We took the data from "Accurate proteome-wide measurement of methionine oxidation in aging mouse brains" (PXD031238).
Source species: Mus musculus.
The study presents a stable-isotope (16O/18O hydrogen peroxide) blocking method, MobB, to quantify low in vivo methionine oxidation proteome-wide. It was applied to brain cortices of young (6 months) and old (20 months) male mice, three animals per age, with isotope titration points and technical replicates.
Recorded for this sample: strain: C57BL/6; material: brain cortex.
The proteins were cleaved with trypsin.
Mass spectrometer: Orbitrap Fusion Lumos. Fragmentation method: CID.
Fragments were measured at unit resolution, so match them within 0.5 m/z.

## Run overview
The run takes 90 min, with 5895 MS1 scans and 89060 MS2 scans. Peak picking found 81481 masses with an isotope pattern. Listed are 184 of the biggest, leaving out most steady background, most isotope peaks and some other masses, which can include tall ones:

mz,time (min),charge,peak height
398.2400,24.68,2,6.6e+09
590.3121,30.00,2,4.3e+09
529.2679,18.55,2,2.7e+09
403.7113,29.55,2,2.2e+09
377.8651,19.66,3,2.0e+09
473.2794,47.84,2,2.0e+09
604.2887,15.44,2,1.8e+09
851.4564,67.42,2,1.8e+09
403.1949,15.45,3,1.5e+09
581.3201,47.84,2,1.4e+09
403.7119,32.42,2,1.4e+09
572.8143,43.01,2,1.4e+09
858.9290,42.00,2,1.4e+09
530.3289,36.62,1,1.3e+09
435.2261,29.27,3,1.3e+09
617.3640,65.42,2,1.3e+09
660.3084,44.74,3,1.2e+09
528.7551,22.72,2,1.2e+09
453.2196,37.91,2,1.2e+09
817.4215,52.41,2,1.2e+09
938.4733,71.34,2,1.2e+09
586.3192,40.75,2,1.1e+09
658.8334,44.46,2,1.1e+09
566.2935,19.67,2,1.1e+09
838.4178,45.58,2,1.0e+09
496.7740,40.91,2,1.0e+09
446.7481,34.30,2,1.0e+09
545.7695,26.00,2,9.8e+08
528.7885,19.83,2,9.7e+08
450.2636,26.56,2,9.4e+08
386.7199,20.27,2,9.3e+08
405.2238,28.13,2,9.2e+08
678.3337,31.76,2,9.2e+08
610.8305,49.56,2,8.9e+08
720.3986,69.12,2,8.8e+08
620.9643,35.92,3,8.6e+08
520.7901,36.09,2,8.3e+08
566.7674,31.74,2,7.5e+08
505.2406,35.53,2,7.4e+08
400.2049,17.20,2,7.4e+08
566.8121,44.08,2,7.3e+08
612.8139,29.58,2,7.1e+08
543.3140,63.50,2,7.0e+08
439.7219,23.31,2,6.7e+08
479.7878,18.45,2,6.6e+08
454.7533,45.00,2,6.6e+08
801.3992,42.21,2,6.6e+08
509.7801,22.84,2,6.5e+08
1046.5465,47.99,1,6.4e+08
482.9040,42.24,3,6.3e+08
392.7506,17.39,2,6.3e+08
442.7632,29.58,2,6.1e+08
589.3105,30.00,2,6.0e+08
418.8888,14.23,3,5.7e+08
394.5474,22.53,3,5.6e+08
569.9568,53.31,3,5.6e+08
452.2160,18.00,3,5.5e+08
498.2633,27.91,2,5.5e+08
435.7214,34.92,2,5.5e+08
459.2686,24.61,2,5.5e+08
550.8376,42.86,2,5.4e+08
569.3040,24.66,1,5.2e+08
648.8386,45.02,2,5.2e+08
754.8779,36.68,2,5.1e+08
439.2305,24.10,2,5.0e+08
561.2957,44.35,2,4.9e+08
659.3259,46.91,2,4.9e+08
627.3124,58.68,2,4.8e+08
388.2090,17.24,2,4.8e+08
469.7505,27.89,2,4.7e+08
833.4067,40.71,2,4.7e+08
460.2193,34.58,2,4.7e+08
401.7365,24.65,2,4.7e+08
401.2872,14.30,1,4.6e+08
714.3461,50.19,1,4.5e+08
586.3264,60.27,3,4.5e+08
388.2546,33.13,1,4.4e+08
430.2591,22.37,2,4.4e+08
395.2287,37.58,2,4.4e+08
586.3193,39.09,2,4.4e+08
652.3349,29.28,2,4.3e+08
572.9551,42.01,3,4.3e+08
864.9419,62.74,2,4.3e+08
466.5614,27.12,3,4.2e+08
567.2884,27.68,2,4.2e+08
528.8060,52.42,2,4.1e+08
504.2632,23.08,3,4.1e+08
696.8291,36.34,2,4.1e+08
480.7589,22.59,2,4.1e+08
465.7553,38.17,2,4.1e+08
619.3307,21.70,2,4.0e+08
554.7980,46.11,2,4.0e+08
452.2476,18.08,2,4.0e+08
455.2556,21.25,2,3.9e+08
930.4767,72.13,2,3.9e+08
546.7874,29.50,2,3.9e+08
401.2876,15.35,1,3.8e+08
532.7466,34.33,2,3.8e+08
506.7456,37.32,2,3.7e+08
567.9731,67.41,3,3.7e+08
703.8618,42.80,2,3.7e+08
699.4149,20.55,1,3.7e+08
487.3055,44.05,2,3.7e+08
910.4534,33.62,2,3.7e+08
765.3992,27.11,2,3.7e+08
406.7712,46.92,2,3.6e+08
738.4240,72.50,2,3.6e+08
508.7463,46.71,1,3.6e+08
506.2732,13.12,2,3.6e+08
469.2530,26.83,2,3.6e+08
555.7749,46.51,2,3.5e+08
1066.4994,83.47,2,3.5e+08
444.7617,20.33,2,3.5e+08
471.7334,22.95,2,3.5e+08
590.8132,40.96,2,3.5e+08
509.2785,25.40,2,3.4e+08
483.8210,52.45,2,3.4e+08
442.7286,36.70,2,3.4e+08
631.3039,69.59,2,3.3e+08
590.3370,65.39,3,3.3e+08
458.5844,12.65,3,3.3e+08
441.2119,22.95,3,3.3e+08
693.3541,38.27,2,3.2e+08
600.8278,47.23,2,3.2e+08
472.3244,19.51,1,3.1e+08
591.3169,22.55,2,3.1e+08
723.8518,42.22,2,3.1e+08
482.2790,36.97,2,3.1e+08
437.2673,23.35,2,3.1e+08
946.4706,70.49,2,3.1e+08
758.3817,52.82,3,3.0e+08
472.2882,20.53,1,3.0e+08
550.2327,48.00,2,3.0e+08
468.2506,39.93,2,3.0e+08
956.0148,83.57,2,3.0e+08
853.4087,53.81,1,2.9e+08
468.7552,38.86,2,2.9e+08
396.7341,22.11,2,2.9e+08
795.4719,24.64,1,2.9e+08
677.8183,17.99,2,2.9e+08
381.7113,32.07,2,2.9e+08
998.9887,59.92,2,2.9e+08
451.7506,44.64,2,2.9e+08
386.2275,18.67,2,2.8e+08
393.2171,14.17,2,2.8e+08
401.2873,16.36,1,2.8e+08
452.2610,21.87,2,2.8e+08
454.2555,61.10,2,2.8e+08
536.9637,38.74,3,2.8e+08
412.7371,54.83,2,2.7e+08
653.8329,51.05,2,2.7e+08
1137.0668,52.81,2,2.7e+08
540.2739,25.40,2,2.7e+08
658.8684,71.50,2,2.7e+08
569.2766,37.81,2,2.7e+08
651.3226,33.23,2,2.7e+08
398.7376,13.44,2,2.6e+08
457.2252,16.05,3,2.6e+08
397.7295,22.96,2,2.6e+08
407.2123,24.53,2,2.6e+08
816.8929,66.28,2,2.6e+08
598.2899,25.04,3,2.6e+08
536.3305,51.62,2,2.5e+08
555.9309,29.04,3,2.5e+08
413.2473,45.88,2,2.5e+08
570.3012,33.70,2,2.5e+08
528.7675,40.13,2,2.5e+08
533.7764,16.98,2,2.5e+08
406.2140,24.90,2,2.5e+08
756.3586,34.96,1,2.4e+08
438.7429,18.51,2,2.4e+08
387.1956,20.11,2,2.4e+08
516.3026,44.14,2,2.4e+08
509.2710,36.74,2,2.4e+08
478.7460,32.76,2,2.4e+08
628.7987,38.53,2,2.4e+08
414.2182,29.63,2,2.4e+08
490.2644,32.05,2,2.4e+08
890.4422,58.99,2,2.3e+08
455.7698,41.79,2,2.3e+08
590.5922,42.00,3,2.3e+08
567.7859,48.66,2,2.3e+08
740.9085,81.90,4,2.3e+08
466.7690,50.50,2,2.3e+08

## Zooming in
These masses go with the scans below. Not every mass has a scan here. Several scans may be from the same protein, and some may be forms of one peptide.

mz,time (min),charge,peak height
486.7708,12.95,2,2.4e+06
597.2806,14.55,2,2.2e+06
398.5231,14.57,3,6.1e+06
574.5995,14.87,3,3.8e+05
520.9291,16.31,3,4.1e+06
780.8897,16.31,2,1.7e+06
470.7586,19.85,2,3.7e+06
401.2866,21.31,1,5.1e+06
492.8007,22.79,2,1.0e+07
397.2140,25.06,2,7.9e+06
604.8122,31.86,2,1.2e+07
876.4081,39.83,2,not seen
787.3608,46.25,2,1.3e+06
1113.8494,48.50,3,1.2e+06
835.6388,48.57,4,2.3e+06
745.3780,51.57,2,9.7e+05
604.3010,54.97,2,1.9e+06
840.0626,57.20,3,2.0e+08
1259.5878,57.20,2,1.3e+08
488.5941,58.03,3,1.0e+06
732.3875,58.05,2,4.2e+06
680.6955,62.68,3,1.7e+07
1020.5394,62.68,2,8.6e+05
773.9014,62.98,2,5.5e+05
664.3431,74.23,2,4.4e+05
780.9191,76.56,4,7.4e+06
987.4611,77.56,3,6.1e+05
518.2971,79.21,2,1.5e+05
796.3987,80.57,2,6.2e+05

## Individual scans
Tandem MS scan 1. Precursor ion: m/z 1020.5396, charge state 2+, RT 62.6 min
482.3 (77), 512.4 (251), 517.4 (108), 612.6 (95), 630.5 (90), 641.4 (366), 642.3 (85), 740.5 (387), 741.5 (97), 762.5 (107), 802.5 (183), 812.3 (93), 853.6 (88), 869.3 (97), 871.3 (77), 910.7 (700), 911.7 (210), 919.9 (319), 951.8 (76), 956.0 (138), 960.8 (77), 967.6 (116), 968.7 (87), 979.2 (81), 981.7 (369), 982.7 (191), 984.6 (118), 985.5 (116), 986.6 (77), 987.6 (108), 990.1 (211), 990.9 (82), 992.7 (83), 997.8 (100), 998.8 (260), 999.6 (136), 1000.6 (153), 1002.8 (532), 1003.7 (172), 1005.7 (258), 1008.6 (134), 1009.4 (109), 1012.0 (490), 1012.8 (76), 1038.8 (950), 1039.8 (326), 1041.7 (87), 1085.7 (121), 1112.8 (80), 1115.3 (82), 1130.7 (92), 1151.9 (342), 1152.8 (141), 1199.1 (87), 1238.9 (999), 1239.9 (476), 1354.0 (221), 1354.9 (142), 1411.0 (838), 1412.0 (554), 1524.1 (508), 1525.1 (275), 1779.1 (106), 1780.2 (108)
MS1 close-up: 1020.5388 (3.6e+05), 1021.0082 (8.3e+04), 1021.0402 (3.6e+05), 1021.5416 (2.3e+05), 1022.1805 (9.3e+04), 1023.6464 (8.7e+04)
Assignment: TTTNVLGDSLGAGIVEHLSR (99%)
Source protein: Excitatory amino acid transporter 1 (Slc1a3, P56564)
Peak labels: 512.4 y4, 517.4 b5, 612.6 b6-H2O, 630.5 b6, 641.4 y5, 642.3 y5+i, 740.5 y6, 741.5 y6+i, 762.5 y15(2+), 802.5 b8, 812.3 y16(2+), 853.6 y7, 869.3 y17(2+), 910.7 y8, 911.7 y8+i, 919.9 y18(2+), 981.7 y9, 982.7 y9+i, 984.6 b10-H2O, 1002.8 b10, 1003.7 b10+i, 1012.0 precursor-H2O(2+), 1038.8 y10, 1039.8 y10+i, 1041.7 b11-H2O, 1112.8 b12-H2O, 1130.7 b12, 1151.9 y11, 1152.8 y11+i, 1238.9 y12, 1239.9 y12+i, 1354.0 y13, 1354.9 y13+i, 1411.0 y14, 1412.0 y14+i, 1524.1 y15, 1525.1 y15+i, 1779.1 b18, 1780.2 b18+i

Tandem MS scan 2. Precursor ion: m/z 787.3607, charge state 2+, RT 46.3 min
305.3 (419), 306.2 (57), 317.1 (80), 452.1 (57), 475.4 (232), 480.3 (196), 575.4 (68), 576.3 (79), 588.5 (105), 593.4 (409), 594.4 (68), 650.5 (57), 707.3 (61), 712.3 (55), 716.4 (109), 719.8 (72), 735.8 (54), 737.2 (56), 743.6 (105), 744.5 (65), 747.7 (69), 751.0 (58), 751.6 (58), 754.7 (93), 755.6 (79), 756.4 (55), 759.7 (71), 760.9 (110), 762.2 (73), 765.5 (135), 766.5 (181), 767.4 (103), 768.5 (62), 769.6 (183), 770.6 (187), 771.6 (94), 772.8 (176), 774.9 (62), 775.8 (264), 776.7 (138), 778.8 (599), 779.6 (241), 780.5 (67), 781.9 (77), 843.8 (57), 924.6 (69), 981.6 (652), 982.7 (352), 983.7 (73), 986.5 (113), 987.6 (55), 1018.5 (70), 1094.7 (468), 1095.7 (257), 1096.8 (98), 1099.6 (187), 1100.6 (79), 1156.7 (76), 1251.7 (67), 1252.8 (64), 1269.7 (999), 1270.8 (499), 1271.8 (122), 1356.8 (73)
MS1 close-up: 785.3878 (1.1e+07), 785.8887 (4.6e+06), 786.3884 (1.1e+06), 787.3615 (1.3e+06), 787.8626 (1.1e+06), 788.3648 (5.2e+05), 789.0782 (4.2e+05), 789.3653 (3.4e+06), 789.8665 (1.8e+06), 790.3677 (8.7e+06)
Assignment: SNDYIGGC[+47.9847]QLGISAK (40%)
Source protein: Rabphilin-3A (Rph3a, P47708), if the peptide is right
Peak labels: 305.3 y3, 317.1 b3, 475.4 y5, 480.3 b4, 575.4 b5-H2O, 576.3 b5-NH3, 588.5 y6, 593.4 b5, 594.4 b5+i, 650.5 b6, 707.3 b7, 778.8 precursor-H2O(2+), 924.6 y9, 981.6 y10, 982.7 y10+i, 986.5 b9, 987.6 b9+i, 1094.7 y11, 1095.7 y11+i, 1099.6 b10, 1100.6 b10+i, 1156.7 b11, 1251.7 b12-H2O, 1269.7 b12, 1270.8 b12+i, 1356.8 b13

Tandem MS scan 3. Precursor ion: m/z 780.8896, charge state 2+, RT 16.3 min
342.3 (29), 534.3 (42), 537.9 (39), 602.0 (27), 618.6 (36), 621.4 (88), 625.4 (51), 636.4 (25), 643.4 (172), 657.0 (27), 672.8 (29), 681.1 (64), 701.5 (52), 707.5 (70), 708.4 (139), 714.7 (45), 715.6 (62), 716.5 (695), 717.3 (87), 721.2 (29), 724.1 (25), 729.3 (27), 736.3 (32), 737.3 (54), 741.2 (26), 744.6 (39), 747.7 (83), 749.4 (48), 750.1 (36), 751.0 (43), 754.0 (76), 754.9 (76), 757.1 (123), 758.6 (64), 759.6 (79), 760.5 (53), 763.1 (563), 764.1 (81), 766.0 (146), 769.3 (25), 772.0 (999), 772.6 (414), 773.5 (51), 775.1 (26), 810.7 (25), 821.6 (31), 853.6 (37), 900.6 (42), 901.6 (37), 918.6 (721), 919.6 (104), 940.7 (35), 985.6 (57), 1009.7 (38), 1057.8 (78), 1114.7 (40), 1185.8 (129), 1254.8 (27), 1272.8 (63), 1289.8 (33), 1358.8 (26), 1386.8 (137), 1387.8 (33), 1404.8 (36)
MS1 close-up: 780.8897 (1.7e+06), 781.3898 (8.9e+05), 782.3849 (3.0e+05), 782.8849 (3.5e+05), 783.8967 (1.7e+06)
Assignment: EAASQRPLSSSASNR (99%)
Source protein: E3 ubiquitin-protein ligase HECTD1 (Hectd1, Q69ZR2)
Peak labels: 534.3 y5, 537.9 y10(2+), 602.0 y11(2+), 621.4 y6, 625.4 b6-H2O, 643.4 b6, 681.1 y13(2+), 708.4 y7, 716.5 y14(2+), 772.0 precursor-H2O(2+), 821.6 y8, 853.6 b8, 900.6 y9-H2O, 918.6 y9, 919.6 y9+i, 940.7 b9, 1009.7 b10-H2O, 1057.8 y10-NH3, 1114.7 b11, 1185.8 b12, 1254.8 b13-H2O, 1289.8 y12, 1358.8 a14, 1386.8 b14, 1387.8 b14+i

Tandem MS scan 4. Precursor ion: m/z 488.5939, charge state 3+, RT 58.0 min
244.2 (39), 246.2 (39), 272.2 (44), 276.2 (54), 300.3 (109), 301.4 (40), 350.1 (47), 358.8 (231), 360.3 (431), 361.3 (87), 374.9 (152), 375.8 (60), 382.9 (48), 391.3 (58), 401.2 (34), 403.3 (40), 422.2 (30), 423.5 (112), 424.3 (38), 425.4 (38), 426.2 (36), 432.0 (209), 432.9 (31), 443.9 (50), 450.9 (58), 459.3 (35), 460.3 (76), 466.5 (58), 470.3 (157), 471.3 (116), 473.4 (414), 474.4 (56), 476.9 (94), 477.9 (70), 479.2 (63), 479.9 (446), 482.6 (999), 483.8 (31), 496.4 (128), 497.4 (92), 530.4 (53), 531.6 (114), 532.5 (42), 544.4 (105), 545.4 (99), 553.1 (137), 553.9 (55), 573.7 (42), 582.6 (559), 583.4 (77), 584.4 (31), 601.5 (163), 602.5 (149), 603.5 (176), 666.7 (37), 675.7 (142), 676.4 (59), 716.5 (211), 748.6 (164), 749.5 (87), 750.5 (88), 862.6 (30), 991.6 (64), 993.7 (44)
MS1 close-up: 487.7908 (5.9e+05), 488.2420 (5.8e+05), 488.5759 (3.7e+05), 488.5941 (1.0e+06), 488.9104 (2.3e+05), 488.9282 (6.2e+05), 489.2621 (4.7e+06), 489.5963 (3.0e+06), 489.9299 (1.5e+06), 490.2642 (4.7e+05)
Assignment: VLM(ox)QLFNEINAR (99%)
Source protein: Plasma membrane calcium-transporting ATPase 1 (Atp2b1, G5E829) (or a close relative)
Peak labels: 246.2 y2, 358.8 y6(2+), 360.3 y3 or b3, 374.9 b6(2+), 432.0 b7(2+), 470.3 b4-H2O, 473.4 y4, 474.4 y4+i, 479.9 y8-H2O(2+), 482.6 precursor-H2O(3+), 496.4 b8(2+), 553.1 y9(2+) or b9(2+), 601.5 b5, 716.5 y6, 748.6 b6, 749.5 b6+i, 862.6 b7, 991.6 b8

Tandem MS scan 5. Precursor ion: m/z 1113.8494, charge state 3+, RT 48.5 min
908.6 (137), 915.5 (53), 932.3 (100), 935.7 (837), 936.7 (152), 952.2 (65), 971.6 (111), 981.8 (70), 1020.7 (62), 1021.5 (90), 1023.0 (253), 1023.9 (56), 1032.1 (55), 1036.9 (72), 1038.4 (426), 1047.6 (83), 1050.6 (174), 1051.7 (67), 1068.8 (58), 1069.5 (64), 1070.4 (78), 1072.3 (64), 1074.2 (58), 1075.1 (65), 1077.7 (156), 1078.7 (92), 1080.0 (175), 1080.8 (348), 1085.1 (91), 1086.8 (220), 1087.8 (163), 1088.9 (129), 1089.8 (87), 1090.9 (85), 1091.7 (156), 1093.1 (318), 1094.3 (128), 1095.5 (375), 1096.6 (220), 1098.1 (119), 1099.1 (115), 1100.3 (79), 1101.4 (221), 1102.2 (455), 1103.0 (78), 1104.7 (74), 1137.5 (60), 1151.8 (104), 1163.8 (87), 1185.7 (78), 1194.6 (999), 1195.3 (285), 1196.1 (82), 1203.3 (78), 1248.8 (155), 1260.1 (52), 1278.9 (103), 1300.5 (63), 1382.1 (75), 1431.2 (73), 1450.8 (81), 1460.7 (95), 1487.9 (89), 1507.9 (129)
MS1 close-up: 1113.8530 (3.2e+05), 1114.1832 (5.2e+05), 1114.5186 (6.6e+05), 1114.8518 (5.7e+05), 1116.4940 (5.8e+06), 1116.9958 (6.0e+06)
Assignment: QPSDEHKTDLNPDNLQGGDDLDPNYVLSSR (90%)
Source protein: Creatine kinase B-type (Ckb, Q04447)
Peak labels: 932.3 y17(2+), 935.7 y8, 936.7 y8+i, 1038.4 y19(2+) or b9, 1050.6 y9, 1051.7 y9+i, 1095.5 y20(2+), 1151.8 y21(2+) or b10, 1163.8 y10, 1203.3 b22(2+), 1278.9 y11, 1450.8 y13, 1460.7 b13-NH3, 1507.9 y14

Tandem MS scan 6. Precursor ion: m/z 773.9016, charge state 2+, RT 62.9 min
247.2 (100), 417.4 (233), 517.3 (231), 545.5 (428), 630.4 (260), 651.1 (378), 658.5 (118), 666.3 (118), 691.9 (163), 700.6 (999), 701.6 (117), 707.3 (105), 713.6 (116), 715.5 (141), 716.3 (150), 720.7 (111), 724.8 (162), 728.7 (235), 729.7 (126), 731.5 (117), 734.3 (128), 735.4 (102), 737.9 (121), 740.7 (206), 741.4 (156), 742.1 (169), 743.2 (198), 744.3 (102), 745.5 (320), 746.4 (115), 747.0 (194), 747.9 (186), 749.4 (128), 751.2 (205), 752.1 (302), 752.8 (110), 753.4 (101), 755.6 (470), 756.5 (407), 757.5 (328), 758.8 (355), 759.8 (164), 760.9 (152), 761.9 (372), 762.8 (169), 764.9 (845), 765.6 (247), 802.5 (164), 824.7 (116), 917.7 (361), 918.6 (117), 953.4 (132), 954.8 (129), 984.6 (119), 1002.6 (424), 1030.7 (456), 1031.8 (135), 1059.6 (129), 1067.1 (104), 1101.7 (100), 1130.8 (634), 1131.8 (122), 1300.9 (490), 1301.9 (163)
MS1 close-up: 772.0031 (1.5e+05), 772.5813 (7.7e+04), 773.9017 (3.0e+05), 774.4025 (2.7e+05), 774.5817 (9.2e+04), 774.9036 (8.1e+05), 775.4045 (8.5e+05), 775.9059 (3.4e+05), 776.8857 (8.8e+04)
Compared with scan 1, the neutral mass is about 493.28 Da lighter. Shared peaks include scan 1's b5, b6, b8, b10 and b12. Moved by the same mass: scan 1's y6 to 247.2 (y2 here), y8 to 417.4 (y4 here), y10 to 545.5 (y6 here), y11 to 658.5 (y7 here), y12 to 745.5 (y8 here).
Assignment: TTTNVLGDSLGAGIVE (99%)
Source protein: Excitatory amino acid transporter 1 (Slc1a3, P56564)
Peak labels: 247.2 y2, 417.4 y4, 517.3 b5, 545.5 y6, 630.4 b6, 658.5 y7, 745.5 y8, 746.4 y8+i, 764.9 precursor-H2O(2+), 802.5 b8, 917.7 y10, 918.6 y10+i, 984.6 b10-H2O, 1002.6 b10, 1030.7 y11, 1031.8 y11+i, 1059.6 b11, 1130.8 b12, 1131.8 b12+i, 1300.9 b14, 1301.9 b14+i

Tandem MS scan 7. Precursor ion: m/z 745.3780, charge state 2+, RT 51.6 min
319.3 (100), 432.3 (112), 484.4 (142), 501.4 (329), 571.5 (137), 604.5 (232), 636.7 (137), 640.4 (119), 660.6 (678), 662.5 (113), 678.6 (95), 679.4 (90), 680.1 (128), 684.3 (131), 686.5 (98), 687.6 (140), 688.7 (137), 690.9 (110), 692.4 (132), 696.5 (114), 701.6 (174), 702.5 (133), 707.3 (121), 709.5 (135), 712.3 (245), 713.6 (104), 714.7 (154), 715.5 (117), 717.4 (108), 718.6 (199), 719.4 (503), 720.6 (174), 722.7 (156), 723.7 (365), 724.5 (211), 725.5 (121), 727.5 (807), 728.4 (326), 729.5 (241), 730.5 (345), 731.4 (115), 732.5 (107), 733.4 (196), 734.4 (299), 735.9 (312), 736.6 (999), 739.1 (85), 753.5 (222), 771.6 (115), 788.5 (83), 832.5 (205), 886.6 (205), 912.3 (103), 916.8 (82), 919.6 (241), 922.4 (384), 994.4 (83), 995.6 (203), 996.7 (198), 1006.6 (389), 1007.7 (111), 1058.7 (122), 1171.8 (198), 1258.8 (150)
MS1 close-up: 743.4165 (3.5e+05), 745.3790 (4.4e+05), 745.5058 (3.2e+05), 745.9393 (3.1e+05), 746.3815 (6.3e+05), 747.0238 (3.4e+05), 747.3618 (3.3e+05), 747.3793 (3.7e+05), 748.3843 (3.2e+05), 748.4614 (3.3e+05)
Assignment: AVEALSSLDGDLSGR (99%)
Source protein: Creatine kinase B-type (Ckb, Q04447)
Peak labels: 319.3 y3, 432.3 y4, 484.4 b5, 571.5 b6, 604.5 y6, 640.4 b7-H2O, 660.6 y13(2+), 719.4 y7, 720.6 y7+i, 736.6 precursor-H2O(2+), 753.5 b8-H2O, 771.6 b8, 832.5 y8, 886.6 b9, 919.6 y9, 1006.6 y10, 1007.7 y10+i, 1058.7 b11, 1171.8 b12, 1258.8 b13

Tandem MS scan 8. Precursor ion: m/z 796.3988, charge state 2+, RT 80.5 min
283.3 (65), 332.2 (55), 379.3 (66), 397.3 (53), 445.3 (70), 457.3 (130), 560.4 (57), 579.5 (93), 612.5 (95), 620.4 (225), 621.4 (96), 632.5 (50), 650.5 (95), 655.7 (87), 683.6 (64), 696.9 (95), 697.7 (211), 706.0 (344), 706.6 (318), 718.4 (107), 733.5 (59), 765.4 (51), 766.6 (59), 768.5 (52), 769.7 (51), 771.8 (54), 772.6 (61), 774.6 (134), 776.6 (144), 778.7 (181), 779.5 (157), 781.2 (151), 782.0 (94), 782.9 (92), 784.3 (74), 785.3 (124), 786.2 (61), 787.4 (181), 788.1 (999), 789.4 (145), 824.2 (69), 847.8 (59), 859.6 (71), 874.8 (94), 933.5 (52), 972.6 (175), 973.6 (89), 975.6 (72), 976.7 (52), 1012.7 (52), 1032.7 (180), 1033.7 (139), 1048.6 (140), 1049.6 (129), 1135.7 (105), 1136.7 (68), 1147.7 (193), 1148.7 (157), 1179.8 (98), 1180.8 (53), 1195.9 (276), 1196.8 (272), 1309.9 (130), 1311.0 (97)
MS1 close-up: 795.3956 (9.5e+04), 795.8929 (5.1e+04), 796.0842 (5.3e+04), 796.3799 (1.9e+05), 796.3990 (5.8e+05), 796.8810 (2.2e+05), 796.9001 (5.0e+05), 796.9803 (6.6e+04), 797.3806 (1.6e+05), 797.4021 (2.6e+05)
Assignment: LADLFGWAHLANTY (99%)
Source protein: Gamma-adducin (Add3, Q9QYB5)
Peak labels: 283.3 y2, 379.3 y3-H2O, 397.3 y3, 560.4 b5, 655.7 b12(2+), 706.0 b13(2+), 718.4 y6, 772.6 y7-NH3, 787.4 precursor-H2O(2+), 874.8 b8, 975.6 y8, 976.7 y8+i, 1032.7 y9, 1033.7 y9+i, 1179.8 y10, 1180.8 y10+i, 1195.9 b11, 1309.9 b12, 1311.0 b12+i

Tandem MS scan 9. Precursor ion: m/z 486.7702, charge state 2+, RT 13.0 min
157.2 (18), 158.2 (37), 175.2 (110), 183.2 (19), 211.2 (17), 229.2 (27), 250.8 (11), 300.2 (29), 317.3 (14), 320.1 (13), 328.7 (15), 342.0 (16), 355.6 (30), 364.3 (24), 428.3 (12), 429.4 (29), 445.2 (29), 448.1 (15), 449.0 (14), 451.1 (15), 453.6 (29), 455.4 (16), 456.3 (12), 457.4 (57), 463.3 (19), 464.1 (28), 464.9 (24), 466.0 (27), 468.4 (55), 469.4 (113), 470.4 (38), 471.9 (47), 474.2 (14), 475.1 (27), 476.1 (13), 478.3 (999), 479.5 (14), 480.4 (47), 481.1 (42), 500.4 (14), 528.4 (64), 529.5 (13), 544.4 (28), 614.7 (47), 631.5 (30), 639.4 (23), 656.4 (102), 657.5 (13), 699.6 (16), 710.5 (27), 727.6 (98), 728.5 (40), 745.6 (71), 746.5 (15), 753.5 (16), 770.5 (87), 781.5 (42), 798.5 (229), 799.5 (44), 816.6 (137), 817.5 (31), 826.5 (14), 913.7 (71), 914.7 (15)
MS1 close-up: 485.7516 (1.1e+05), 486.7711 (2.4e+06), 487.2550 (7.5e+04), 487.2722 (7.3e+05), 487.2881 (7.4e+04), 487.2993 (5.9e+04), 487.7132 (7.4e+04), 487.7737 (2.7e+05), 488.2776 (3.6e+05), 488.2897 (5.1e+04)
Assignment: RANSVQAAR (99%)
Source protein: Rabphilin-3A (Rph3a, P47708)
Peak labels: 158.2 y1-NH3, 175.2 y1, 229.2 y2-NH3, 300.2 y3-NH3, 429.4 b4, 528.4 b5, 529.5 b5+i, 544.4 y5, 631.5 y6, 639.4 b6-NH3, 656.4 b6, 657.5 b6+i, 710.5 b7-NH3, 727.6 b7, 745.6 y7, 746.5 y7+i, 770.5 a8, 781.5 b8-NH3, 798.5 b8, 816.6 y8, 817.5 y8+i

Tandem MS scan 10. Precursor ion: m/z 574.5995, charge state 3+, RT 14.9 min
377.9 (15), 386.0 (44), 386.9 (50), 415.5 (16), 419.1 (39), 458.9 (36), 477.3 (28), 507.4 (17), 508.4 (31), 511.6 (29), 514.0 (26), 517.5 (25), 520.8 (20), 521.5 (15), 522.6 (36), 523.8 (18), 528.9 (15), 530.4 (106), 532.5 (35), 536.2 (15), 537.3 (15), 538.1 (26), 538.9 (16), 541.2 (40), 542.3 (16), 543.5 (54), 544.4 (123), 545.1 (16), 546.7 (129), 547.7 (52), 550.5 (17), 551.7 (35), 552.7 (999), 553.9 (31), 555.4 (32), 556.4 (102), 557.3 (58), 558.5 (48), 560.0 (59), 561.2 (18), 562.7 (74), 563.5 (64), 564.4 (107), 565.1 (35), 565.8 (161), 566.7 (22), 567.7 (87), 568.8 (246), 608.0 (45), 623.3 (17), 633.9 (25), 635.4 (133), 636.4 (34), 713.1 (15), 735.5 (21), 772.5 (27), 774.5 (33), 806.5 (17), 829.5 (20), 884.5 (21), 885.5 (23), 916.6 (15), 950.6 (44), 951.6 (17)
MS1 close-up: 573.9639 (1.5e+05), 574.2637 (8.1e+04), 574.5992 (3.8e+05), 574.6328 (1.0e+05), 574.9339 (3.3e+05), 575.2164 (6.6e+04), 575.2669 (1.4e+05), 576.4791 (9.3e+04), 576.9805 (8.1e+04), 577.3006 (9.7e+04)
Assignment: M(ox)RSDGLGASGHASSTNR at M+2 (99%)
Source protein: BTB/POZ domain-containing protein 8 (Btbd8, D3YUB6)
Peak labels: 458.9 y9(2+), 477.3 y4, 543.5 b11(2+), 564.4 y5, 608.0 y13(2+), 635.4 y6, 636.4 y6+i, 772.5 y7, 829.5 y8

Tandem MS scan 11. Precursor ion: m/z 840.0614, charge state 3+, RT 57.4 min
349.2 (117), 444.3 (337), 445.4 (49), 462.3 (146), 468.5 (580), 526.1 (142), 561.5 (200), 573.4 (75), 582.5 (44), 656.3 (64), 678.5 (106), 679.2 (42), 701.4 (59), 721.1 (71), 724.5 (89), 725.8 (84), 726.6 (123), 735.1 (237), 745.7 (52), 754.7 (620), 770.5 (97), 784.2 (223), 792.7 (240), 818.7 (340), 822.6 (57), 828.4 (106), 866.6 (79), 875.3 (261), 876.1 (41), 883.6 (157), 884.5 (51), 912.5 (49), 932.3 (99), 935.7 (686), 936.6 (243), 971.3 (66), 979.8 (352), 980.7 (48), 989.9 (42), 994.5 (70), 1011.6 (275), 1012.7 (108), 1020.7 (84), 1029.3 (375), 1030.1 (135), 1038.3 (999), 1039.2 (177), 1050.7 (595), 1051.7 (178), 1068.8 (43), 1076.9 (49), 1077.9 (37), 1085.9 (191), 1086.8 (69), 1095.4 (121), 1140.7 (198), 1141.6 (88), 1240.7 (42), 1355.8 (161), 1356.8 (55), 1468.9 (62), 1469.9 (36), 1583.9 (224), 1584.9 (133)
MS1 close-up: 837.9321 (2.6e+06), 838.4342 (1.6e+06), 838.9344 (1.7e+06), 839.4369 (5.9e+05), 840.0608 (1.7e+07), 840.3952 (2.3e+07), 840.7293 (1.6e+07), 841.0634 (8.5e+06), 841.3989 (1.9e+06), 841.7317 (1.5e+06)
Compared with scan 5, this peptide measures about 821.36 Da lighter. Recurring here: scan 5's y8, y9, y17(2+) and y20(2+). Shifted by that mass, divided by the ion's charge: that scan's b22(2+) to 792.7 (b15(2+) here).
Assignment: TDLNPDNLQGGDDLDPNYVLSSR (99%)
Source protein: Creatine kinase B-type (Ckb, Q04447)
Peak labels: 349.2 y3, 444.3 b4, 462.3 y4, 468.5 y8(2+), 526.1 y9(2+), 561.5 y5, 582.5 y10(2+), 656.3 b6, 678.5 b13(2+), 724.5 y6, 725.8 y13(2+) or b14-H2O(2+), 735.1 b14(2+), 745.7 y14-H2O(2+), 754.7 y14(2+), 770.5 b7, 792.7 b15(2+), 818.7 y15(2+), 875.3 y16(2+), 883.6 b8, 884.5 b8+i, 932.3 y17(2+), 935.7 y8, 936.6 y8+i, 979.8 b18(2+), 989.9 y18(2+), 994.5 b9-NH3, 1011.6 b9, 1012.7 b9+i, 1029.3 b19(2+), 1038.3 y19(2+), 1050.7 y9, 1051.7 y9+i, 1068.8 b10, 1085.9 b20(2+), 1095.4 y20(2+), 1240.7 b12, 1355.8 b13, 1356.8 b13+i, 1468.9 b14, 1469.9 b14+i, 1583.9 b15, 1584.9 b15+i

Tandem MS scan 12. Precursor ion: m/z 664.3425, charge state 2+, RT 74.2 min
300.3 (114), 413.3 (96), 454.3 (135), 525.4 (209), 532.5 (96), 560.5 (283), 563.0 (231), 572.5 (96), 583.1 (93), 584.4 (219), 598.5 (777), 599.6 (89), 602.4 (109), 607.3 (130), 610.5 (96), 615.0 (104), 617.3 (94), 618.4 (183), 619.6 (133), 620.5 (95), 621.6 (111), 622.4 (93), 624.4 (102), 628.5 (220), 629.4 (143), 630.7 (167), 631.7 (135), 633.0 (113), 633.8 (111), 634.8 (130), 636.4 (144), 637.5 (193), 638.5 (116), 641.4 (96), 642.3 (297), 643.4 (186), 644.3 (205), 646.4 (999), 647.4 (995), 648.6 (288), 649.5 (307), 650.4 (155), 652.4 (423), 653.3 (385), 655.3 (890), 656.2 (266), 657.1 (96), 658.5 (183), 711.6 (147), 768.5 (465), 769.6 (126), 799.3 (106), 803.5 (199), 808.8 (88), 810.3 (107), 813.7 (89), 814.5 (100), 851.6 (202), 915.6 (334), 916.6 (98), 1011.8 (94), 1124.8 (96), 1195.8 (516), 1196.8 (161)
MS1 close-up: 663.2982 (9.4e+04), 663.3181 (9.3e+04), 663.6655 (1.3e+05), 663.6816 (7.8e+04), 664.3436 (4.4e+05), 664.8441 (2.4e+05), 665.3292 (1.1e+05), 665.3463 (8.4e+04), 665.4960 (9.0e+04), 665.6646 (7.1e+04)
Relative to scan 8, the neutral mass is about 264.11 Da lighter. The peaks in common include that scan's b5 and b11. Moved by the same mass: scan 8's y6 to 454.3 (y4 here), y8 to 711.6 (y6 here), y9 to 768.5 (y7 here), y10 to 915.6 (y8 here).
Assignment: LADLFGWAHLAN (99%)
Source protein: Gamma-adducin (Add3, Q9QYB5)
Peak labels: 300.3 b3, 413.3 b4, 454.3 y4, 525.4 y5, 532.5 a5, 560.5 b5, 572.5 y10(2+), 598.5 b11(2+), 655.3 precursor-H2O(2+), 711.6 y6, 768.5 y7, 769.6 y7+i, 803.5 b7, 915.6 y8, 916.6 y8+i, 1124.8 b10, 1195.8 b11, 1196.8 b11+i

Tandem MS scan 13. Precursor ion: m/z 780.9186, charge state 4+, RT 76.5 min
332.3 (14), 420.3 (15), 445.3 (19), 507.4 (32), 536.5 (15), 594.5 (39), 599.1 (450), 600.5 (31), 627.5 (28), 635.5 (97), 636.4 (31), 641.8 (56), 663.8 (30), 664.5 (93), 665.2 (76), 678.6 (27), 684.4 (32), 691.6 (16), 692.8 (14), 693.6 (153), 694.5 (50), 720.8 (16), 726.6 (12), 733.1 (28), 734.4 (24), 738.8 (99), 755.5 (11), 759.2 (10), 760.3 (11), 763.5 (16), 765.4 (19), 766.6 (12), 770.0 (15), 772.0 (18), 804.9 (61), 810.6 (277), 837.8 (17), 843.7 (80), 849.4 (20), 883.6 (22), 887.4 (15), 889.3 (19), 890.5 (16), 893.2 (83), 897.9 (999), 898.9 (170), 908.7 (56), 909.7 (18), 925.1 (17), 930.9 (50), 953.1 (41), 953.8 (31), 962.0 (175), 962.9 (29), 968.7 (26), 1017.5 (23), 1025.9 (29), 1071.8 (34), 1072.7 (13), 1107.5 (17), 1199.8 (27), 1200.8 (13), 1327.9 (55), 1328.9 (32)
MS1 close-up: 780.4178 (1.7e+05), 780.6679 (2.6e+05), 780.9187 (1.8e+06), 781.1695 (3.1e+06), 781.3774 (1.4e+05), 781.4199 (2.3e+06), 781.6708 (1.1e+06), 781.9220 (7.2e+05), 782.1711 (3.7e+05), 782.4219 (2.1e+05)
Assignment: AFLLM(ox)VSQYQQPQENEVAVLLKPISEK at M+2 (55%); or AFLLM(ox)VSQYQQPQEN(deam)EVAVLLKPISEK at M+1 (30%)
A deamidated peptide is hard to tell from a heavier isotope of the unmodified one.
Source protein: Adenylyl cyclase-associated protein 2 (Cap2, Q9CYT6)
Peak labels for the leading candidate: 599.1 y11(2+) or y16(3+), 635.5 y17-H2O(3+), 738.8 y19(3+), 897.9 y16(2+) or b15(2+), 962.0 b16(2+) or y17(2+), 1025.9 y18(2+)

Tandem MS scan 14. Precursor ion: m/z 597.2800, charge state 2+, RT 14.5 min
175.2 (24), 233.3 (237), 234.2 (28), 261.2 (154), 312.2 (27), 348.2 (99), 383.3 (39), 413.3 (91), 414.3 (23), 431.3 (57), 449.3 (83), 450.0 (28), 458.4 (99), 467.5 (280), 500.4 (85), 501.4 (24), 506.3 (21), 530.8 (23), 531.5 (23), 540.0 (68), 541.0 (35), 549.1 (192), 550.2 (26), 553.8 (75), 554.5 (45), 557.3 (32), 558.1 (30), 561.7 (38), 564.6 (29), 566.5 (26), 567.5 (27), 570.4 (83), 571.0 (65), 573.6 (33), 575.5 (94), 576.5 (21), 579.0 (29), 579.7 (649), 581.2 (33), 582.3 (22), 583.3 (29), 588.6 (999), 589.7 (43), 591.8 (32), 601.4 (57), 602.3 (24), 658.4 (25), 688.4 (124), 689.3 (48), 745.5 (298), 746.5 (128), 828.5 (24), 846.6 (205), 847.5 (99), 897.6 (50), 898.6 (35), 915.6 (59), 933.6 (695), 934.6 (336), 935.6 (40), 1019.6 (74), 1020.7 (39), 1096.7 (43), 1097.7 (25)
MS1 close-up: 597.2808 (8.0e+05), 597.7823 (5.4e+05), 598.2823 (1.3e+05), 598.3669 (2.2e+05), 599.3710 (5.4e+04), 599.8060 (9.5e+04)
Assignment: PYSTGSTSTHR (99%)
Source protein: Mitochondrial glutamate carrier 2 (Slc25a18, Q9DB41)
Peak labels: 175.2 y1, 233.3 a2, 261.2 b2, 312.2 y2, 348.2 b3, 413.3 y3, 414.3 y3+i, 431.3 b4-H2O, 449.3 b4, 458.4 y9-H2O(2+), 467.5 y9(2+), 500.4 y4, 501.4 y4+i, 506.3 b5, 549.1 y10(2+), 575.5 b6-H2O, 576.5 b6-H2O+i, 588.6 precursor-H2O(2+), 601.4 y5, 602.3 y5+i, 688.4 y6, 689.3 y6+i, 745.5 y7, 746.5 y7+i, 828.5 y8-H2O, 846.6 y8, 847.5 y8+i, 915.6 y9-H2O, 933.6 y9, 934.6 y9+i, 1019.6 b10, 1020.7 b10+i, 1096.7 y10, 1097.7 y10+i

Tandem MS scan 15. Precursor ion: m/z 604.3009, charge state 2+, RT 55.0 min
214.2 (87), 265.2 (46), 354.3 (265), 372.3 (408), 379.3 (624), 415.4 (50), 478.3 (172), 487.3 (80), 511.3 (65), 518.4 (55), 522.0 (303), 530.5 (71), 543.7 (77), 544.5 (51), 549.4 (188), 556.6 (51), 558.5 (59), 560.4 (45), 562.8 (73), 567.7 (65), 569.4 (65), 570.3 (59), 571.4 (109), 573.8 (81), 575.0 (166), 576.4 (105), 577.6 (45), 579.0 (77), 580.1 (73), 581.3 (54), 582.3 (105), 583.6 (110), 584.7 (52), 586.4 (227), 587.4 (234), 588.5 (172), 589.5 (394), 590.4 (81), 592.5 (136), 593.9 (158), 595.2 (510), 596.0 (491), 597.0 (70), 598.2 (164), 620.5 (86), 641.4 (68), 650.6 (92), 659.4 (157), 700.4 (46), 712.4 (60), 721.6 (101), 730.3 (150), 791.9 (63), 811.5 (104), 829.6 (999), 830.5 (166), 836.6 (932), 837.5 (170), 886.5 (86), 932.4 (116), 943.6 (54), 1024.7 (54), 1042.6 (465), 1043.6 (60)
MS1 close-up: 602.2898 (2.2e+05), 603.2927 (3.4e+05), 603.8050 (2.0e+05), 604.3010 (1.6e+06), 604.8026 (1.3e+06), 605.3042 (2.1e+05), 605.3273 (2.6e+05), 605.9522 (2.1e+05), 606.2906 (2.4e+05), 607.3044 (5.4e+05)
Assignment: GTGGVDTAAVGGVF (99%)
Source protein: Creatine kinase B-type (Ckb, Q04447)
Peak labels: 265.2 y2, 354.3 b5-H2O, 372.3 b5, 379.3 y4, 478.3 y5, 487.3 b6, 549.4 y6, 560.4 a7, 595.2 precursor-H2O(2+), 620.5 y7, 641.4 b8-H2O, 659.4 b8, 712.4 b9-H2O, 721.6 y8, 730.3 b9, 811.5 b10-H2O, 829.6 b10, 830.5 b10+i, 836.6 y9, 837.5 y9+i, 886.5 b11, 943.6 b12, 1024.7 b13-H2O, 1042.6 b13, 1043.6 b13+i

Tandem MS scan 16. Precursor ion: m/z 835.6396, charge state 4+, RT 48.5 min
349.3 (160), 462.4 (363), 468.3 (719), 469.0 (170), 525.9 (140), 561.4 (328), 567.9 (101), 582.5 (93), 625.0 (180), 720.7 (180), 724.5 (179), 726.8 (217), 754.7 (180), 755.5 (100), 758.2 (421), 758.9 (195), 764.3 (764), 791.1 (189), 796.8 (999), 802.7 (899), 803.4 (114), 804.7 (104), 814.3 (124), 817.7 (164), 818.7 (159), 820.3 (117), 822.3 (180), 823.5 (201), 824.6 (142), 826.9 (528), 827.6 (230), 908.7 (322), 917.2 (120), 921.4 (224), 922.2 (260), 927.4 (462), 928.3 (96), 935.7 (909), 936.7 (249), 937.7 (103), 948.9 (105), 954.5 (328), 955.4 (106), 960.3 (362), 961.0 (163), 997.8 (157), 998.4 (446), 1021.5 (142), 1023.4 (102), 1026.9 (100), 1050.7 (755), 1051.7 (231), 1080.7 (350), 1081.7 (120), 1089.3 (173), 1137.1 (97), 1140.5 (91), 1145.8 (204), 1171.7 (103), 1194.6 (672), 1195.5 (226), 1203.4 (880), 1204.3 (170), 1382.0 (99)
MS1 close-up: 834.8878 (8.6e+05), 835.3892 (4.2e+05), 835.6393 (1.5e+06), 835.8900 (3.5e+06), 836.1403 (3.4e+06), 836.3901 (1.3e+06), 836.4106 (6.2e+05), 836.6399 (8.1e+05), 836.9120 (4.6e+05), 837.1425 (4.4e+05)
The same neutral mass as scan 5, in a different charge state and at about the same time. Shared peaks include that scan's b22(2+), y8 and y9.
Assignment: QPSDEHKTDLNPDNLQGGDDLDPNYVLSSR (90%)
Source protein: Creatine kinase B-type (Ckb, Q04447)
Peak labels: 349.3 y3, 462.4 y4, 468.3 y8(2+), 525.9 y9(2+), 561.4 y5, 582.5 y10(2+), 724.5 y6, 726.8 b20(3+), 754.7 y14(2+), 764.3 b21(3+), 802.7 b22(3+), 822.3 b7, 917.2 b16(2+), 927.4 b25(3+), 935.7 y8, 936.7 y8+i, 960.3 b26(3+), 1050.7 y9, 1051.7 y9+i, 1089.3 b20(2+), 1145.8 b21(2+) or y10-H2O, 1203.4 b22(2+)

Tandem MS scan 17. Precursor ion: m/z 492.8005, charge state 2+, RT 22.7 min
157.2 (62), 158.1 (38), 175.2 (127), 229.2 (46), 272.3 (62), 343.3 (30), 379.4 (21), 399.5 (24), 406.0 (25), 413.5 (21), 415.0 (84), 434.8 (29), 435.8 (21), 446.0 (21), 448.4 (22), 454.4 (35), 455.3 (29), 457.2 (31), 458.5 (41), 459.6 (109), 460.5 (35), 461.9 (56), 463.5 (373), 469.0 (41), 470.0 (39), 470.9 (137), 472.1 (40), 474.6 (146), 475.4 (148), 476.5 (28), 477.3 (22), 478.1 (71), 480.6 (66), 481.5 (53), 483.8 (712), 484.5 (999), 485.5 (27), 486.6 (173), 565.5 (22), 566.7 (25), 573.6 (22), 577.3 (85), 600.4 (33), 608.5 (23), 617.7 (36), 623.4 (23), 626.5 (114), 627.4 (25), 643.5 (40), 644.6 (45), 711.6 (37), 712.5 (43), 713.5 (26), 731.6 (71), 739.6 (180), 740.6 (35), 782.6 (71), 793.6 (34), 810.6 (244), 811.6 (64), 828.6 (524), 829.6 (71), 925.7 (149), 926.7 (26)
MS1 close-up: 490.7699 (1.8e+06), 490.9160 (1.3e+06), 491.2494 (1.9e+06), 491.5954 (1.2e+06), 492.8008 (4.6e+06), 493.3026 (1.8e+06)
Assignment: RPSATLIAR (99%)
Source protein: Mitochondrial glutamate carrier 2 (Slc25a18, Q9DB41)
Peak labels: 175.2 y1, 229.2 y2-NH3, 415.0 y8(2+), 454.4 y4-H2O, 483.8 precursor-H2O(2+), 573.6 y5, 608.5 b6-H2O, 626.5 b6, 644.6 y6, 711.6 a7, 731.6 y7, 739.6 b7, 740.6 b7+i, 782.6 a8, 793.6 b8-NH3, 810.6 b8, 828.6 y8, 829.6 y8+i

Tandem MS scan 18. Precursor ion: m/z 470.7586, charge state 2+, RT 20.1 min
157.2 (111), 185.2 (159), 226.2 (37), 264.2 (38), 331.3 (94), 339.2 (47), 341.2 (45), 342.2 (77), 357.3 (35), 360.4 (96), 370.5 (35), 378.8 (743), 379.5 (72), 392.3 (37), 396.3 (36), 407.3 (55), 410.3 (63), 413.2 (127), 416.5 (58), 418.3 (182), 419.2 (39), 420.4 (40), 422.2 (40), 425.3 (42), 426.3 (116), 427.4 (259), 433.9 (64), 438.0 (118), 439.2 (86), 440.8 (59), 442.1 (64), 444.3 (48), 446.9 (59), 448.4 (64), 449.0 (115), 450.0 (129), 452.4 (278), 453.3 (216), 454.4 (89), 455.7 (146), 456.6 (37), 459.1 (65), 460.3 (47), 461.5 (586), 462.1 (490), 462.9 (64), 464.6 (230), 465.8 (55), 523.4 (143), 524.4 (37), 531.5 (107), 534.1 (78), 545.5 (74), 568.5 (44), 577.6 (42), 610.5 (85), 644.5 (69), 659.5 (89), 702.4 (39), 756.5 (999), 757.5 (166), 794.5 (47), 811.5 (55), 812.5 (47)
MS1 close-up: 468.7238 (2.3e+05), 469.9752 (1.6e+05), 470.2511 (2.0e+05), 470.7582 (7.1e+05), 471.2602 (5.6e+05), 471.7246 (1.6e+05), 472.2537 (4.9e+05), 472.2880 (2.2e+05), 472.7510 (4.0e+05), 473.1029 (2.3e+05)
Assignment: SPPQISPSK (99%)
Source protein: BCAS3 microtubule associated cell migration factor (Bcas3, Q8CCN5)
Peak labels: 157.2 a2, 185.2 b2, 264.2 b3-H2O, 331.3 y3, 378.8 y7(2+), 392.3 b4-H2O, 410.3 b4, 418.3 y4, 419.2 y4+i, 427.4 y8(2+), 461.5 precursor-H2O(2+), 523.4 b5, 524.4 b5+i, 531.5 y5, 610.5 b6, 659.5 y6, 756.5 y7, 757.5 y7+i, 794.5 b8

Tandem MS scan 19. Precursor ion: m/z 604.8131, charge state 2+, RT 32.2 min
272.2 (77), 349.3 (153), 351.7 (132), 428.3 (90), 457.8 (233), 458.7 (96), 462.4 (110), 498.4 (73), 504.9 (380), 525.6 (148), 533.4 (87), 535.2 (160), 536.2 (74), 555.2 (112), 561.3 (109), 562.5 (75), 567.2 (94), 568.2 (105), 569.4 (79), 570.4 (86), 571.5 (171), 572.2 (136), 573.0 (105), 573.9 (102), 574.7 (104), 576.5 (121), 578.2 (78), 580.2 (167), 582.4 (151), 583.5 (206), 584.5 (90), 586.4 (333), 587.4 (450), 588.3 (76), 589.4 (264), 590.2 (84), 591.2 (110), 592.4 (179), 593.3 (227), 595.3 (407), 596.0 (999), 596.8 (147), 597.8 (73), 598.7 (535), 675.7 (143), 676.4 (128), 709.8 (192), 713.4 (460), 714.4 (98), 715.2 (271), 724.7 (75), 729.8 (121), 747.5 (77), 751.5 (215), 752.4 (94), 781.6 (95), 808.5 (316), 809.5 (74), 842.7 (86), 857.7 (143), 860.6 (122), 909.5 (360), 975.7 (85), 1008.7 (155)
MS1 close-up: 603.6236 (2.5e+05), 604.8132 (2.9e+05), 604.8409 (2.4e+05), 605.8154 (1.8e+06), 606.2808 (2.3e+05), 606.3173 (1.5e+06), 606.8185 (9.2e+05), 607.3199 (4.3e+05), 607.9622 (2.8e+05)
Assignment: SLVTGM(ox)AALDSK (99%)
Source protein: Excitatory amino acid transporter 1 (Slc1a3, P56564)
Peak labels: 272.2 a3, 349.3 y3, 462.4 y4, 504.9 y10(2+), 533.4 y5, 561.3 y11(2+), 587.4 b6-H2O or y6-NH3, 596.0 precursor-H2O(2+), 747.5 b8, 751.5 y7, 752.4 y7+i, 808.5 y8, 809.5 y8+i, 860.6 b9, 909.5 y9, 975.7 b10, 1008.7 y10

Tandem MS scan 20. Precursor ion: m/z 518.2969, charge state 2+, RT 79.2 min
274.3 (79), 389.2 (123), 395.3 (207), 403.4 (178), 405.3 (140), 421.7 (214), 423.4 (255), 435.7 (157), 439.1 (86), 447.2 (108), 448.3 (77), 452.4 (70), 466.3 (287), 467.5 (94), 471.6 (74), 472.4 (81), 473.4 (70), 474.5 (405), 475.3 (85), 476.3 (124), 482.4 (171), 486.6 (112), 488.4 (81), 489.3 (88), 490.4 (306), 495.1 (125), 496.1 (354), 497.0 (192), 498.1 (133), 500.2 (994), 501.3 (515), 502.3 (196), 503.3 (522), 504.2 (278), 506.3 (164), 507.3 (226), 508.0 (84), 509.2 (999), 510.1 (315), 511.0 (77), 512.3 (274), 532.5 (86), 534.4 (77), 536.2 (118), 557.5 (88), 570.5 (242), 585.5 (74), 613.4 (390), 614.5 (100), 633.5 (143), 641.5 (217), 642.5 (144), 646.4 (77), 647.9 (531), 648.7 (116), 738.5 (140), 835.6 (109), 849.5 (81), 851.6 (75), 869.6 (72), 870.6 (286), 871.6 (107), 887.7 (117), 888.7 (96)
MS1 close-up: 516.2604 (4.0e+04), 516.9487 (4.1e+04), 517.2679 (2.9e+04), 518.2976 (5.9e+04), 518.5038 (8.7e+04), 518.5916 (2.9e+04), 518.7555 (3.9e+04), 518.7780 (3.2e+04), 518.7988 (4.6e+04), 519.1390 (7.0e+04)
Assignment: LLPVFAQTF (95%)
Source protein: E3 ubiquitin-protein ligase HECTD1 (Hectd1, Q69ZR2)
Peak labels: 395.3 y3, 423.4 b4, 466.3 y4, 509.2 precursor-H2O(2+), 570.5 b5, 613.4 y5, 614.5 y5+i, 641.5 b6, 870.6 b8, 871.6 b8+i

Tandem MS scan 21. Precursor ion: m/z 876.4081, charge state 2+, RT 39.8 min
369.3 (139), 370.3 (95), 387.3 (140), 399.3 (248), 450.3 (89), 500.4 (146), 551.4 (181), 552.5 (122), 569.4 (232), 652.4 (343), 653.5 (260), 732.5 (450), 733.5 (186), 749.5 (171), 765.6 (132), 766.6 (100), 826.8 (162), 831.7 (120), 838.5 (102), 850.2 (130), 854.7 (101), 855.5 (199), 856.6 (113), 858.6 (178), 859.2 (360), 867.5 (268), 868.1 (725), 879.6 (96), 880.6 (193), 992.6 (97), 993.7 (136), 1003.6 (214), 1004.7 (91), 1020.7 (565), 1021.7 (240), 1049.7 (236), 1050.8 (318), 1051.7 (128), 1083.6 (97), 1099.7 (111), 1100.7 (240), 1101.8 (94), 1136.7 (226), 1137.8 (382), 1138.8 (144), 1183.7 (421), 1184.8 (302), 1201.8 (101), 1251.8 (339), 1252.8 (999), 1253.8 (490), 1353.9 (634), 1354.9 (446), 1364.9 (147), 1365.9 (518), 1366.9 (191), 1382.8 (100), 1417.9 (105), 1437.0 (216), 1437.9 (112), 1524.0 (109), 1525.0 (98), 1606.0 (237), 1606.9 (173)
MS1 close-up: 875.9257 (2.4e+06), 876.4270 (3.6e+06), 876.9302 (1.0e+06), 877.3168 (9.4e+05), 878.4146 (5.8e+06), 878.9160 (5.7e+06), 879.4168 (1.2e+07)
Assignment: KIQESYGDVYGIC[+47.9847]TK (35%)
Source protein: Plasma membrane calcium-transporting ATPase 1 (Atp2b1, G5E829), if the peptide is right
Peak labels: 399.3 y3, 551.4 y5-H2O, 569.4 y5, 732.5 y6, 733.5 y6+i, 749.5 b6, 867.5 precursor-H2O(2+), 992.6 a9, 1003.6 y9, 1004.7 y9+i, 1020.7 b9, 1021.7 b9+i, 1183.7 b10, 1184.8 b10+i, 1353.9 b12, 1354.9 b12+i, 1382.8 y12, 1606.0 b14

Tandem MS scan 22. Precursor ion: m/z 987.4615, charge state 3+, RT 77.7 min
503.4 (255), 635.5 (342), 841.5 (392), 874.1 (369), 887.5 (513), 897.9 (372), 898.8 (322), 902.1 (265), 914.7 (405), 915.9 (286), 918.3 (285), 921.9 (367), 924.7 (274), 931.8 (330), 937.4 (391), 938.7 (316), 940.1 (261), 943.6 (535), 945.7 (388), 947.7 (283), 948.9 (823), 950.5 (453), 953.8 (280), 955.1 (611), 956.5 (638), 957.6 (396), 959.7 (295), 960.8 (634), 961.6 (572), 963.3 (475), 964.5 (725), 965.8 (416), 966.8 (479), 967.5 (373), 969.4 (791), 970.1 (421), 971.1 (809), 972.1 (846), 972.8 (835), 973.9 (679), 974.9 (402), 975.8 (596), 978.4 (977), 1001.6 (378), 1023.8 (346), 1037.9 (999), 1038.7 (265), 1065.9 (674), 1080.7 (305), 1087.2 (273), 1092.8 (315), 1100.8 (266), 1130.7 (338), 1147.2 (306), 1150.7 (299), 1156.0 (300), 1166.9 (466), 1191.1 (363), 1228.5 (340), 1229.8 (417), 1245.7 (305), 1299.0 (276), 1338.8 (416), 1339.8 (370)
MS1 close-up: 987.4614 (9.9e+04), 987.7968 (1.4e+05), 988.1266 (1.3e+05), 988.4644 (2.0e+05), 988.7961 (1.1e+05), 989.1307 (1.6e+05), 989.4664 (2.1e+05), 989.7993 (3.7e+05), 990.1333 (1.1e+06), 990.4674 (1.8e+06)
Assignment: NYEFM[+15.9949]WNPHLGYILTC[+47.9847]PSNLGTGLR (40%)
Source protein: Creatine kinase B-type (Ckb, Q04447), if the peptide is right
Peak labels: 503.4 y5, 914.7 y9, 948.9 b15(2+), 1001.6 b7, 1037.9 y19(2+), 1065.9 y10, 1166.9 y11, 1229.8 b20(2+)

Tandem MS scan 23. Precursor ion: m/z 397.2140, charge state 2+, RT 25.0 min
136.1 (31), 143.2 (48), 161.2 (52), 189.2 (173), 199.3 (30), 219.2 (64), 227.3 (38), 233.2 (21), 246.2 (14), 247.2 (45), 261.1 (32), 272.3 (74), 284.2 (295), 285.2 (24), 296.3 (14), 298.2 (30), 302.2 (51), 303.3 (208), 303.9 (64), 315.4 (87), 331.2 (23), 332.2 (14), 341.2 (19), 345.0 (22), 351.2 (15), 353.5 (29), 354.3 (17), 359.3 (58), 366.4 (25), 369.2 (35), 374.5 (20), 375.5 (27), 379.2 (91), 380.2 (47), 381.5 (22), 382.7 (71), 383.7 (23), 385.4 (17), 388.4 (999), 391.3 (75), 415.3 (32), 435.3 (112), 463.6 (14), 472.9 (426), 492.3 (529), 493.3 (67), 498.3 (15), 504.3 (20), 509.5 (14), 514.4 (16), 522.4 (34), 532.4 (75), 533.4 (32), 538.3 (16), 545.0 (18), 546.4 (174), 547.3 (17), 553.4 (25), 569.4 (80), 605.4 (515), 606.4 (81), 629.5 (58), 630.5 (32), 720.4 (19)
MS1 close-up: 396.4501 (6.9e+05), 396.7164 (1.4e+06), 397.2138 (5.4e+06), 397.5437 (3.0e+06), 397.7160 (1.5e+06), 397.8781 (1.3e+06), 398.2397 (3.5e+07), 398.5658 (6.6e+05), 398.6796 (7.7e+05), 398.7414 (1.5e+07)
Assignment: STIGYPR (98%)
Source protein: BTB/POZ domain-containing protein 8 (Btbd8, D3YUB6)
Peak labels: 136.1 immonium Y, 161.2 a2, 189.2 b2, 272.3 y2, 284.2 b3-H2O, 302.2 b3, 303.3 y5(2+), 331.2 a4, 359.3 b4, 388.4 precursor-H2O(2+), 435.3 y3, 492.3 y4, 493.3 y4+i, 504.3 b5-H2O, 522.4 b5, 605.4 y5, 606.4 y5+i

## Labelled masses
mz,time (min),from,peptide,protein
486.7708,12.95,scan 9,RANSVQAAR,Rph3a
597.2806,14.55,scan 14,PYSTGSTSTHR,Slc25a18
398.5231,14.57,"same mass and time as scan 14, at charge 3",PYSTGSTSTHR,Slc25a18
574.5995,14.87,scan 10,M(ox)RSDGLGASGHASSTNR at M+2,Btbd8
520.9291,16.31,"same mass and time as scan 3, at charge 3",EAASQRPLSSSASNR,Hectd1
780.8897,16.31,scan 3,EAASQRPLSSSASNR,Hectd1
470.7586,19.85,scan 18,SPPQISPSK,Bcas3
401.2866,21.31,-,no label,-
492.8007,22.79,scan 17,RPSATLIAR,Slc25a18
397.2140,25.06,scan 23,STIGYPR,Btbd8
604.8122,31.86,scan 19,SLVTGM(ox)AALDSK,Slc1a3
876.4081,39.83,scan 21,KIQESYGDVYGIC[+47.9847]TK (only a guess),"Atp2b1, if the peptide is right"
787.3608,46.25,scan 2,SNDYIGGC[+47.9847]QLGISAK (only a guess),"Rph3a, if the peptide is right"
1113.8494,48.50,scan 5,QPSDEHKTDLNPDNLQGGDDLDPNYVLSSR,Ckb
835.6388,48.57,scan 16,QPSDEHKTDLNPDNLQGGDDLDPNYVLSSR,Ckb
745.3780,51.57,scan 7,AVEALSSLDGDLSGR,Ckb
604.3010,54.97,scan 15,GTGGVDTAAVGGVF,Ckb
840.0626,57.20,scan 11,TDLNPDNLQGGDDLDPNYVLSSR,Ckb
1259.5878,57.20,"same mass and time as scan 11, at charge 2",TDLNPDNLQGGDDLDPNYVLSSR,Ckb
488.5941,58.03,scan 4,VLM(ox)QLFNEINAR,Atp2b1 (or a close relative)
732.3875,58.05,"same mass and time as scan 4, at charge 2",VLM(ox)QLFNEINAR,Atp2b1 (or a close relative)
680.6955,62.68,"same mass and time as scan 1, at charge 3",TTTNVLGDSLGAGIVEHLSR,Slc1a3
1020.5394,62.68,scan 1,TTTNVLGDSLGAGIVEHLSR,Slc1a3
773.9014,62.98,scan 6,TTTNVLGDSLGAGIVE,Slc1a3
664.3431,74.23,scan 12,LADLFGWAHLAN,Add3
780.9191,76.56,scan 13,AFLLM(ox)VSQYQQPQENEVAVLLKPISEK at M+2 (uncertain),Cap2
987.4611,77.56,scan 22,NYEFM[+15.9949]WNPHLGYILTC[+47.9847]PSNLGTGLR (only a guess),"Ckb, if the peptide is right"
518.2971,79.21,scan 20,LLPVFAQTF,Hectd1
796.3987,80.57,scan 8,LADLFGWAHLANTY,Add3

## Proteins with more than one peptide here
- Scans 1, 6 and 19: 3 peptides of Excitatory amino acid transporter 1 (Slc1a3, P56564). These scans cover residues 103-114 and 480-499 of its 543 residues.
- Scans 3 and 20: 2 peptides of E3 ubiquitin-protein ligase HECTD1 (Hectd1, Q69ZR2). These scans cover residues 525-533 and 1506-1520 of its 2618 residues.
- Scans 5, 7, 11, 15 and 16: 4 peptides of Creatine kinase B-type (Ckb, Q04447). These scans cover residues 101-130, 158-172 and 321-334 of its 381 residues. Scan 22 may belong here too.
- Scans 8 and 12: 2 peptides of Gamma-adducin (Add3, Q9QYB5). These scans cover residues 147-160 of its 706 residues.
- Scans 10 and 23: 2 peptides of BTB/POZ domain-containing protein 8 (Btbd8, D3YUB6). These scans cover residues 578-594 and 1312-1318 of its 1751 residues.
- Scans 14 and 17: 2 peptides of Mitochondrial glutamate carrier 2 (Slc25a18, Q9DB41). These scans cover residues 157-176 of its 320 residues.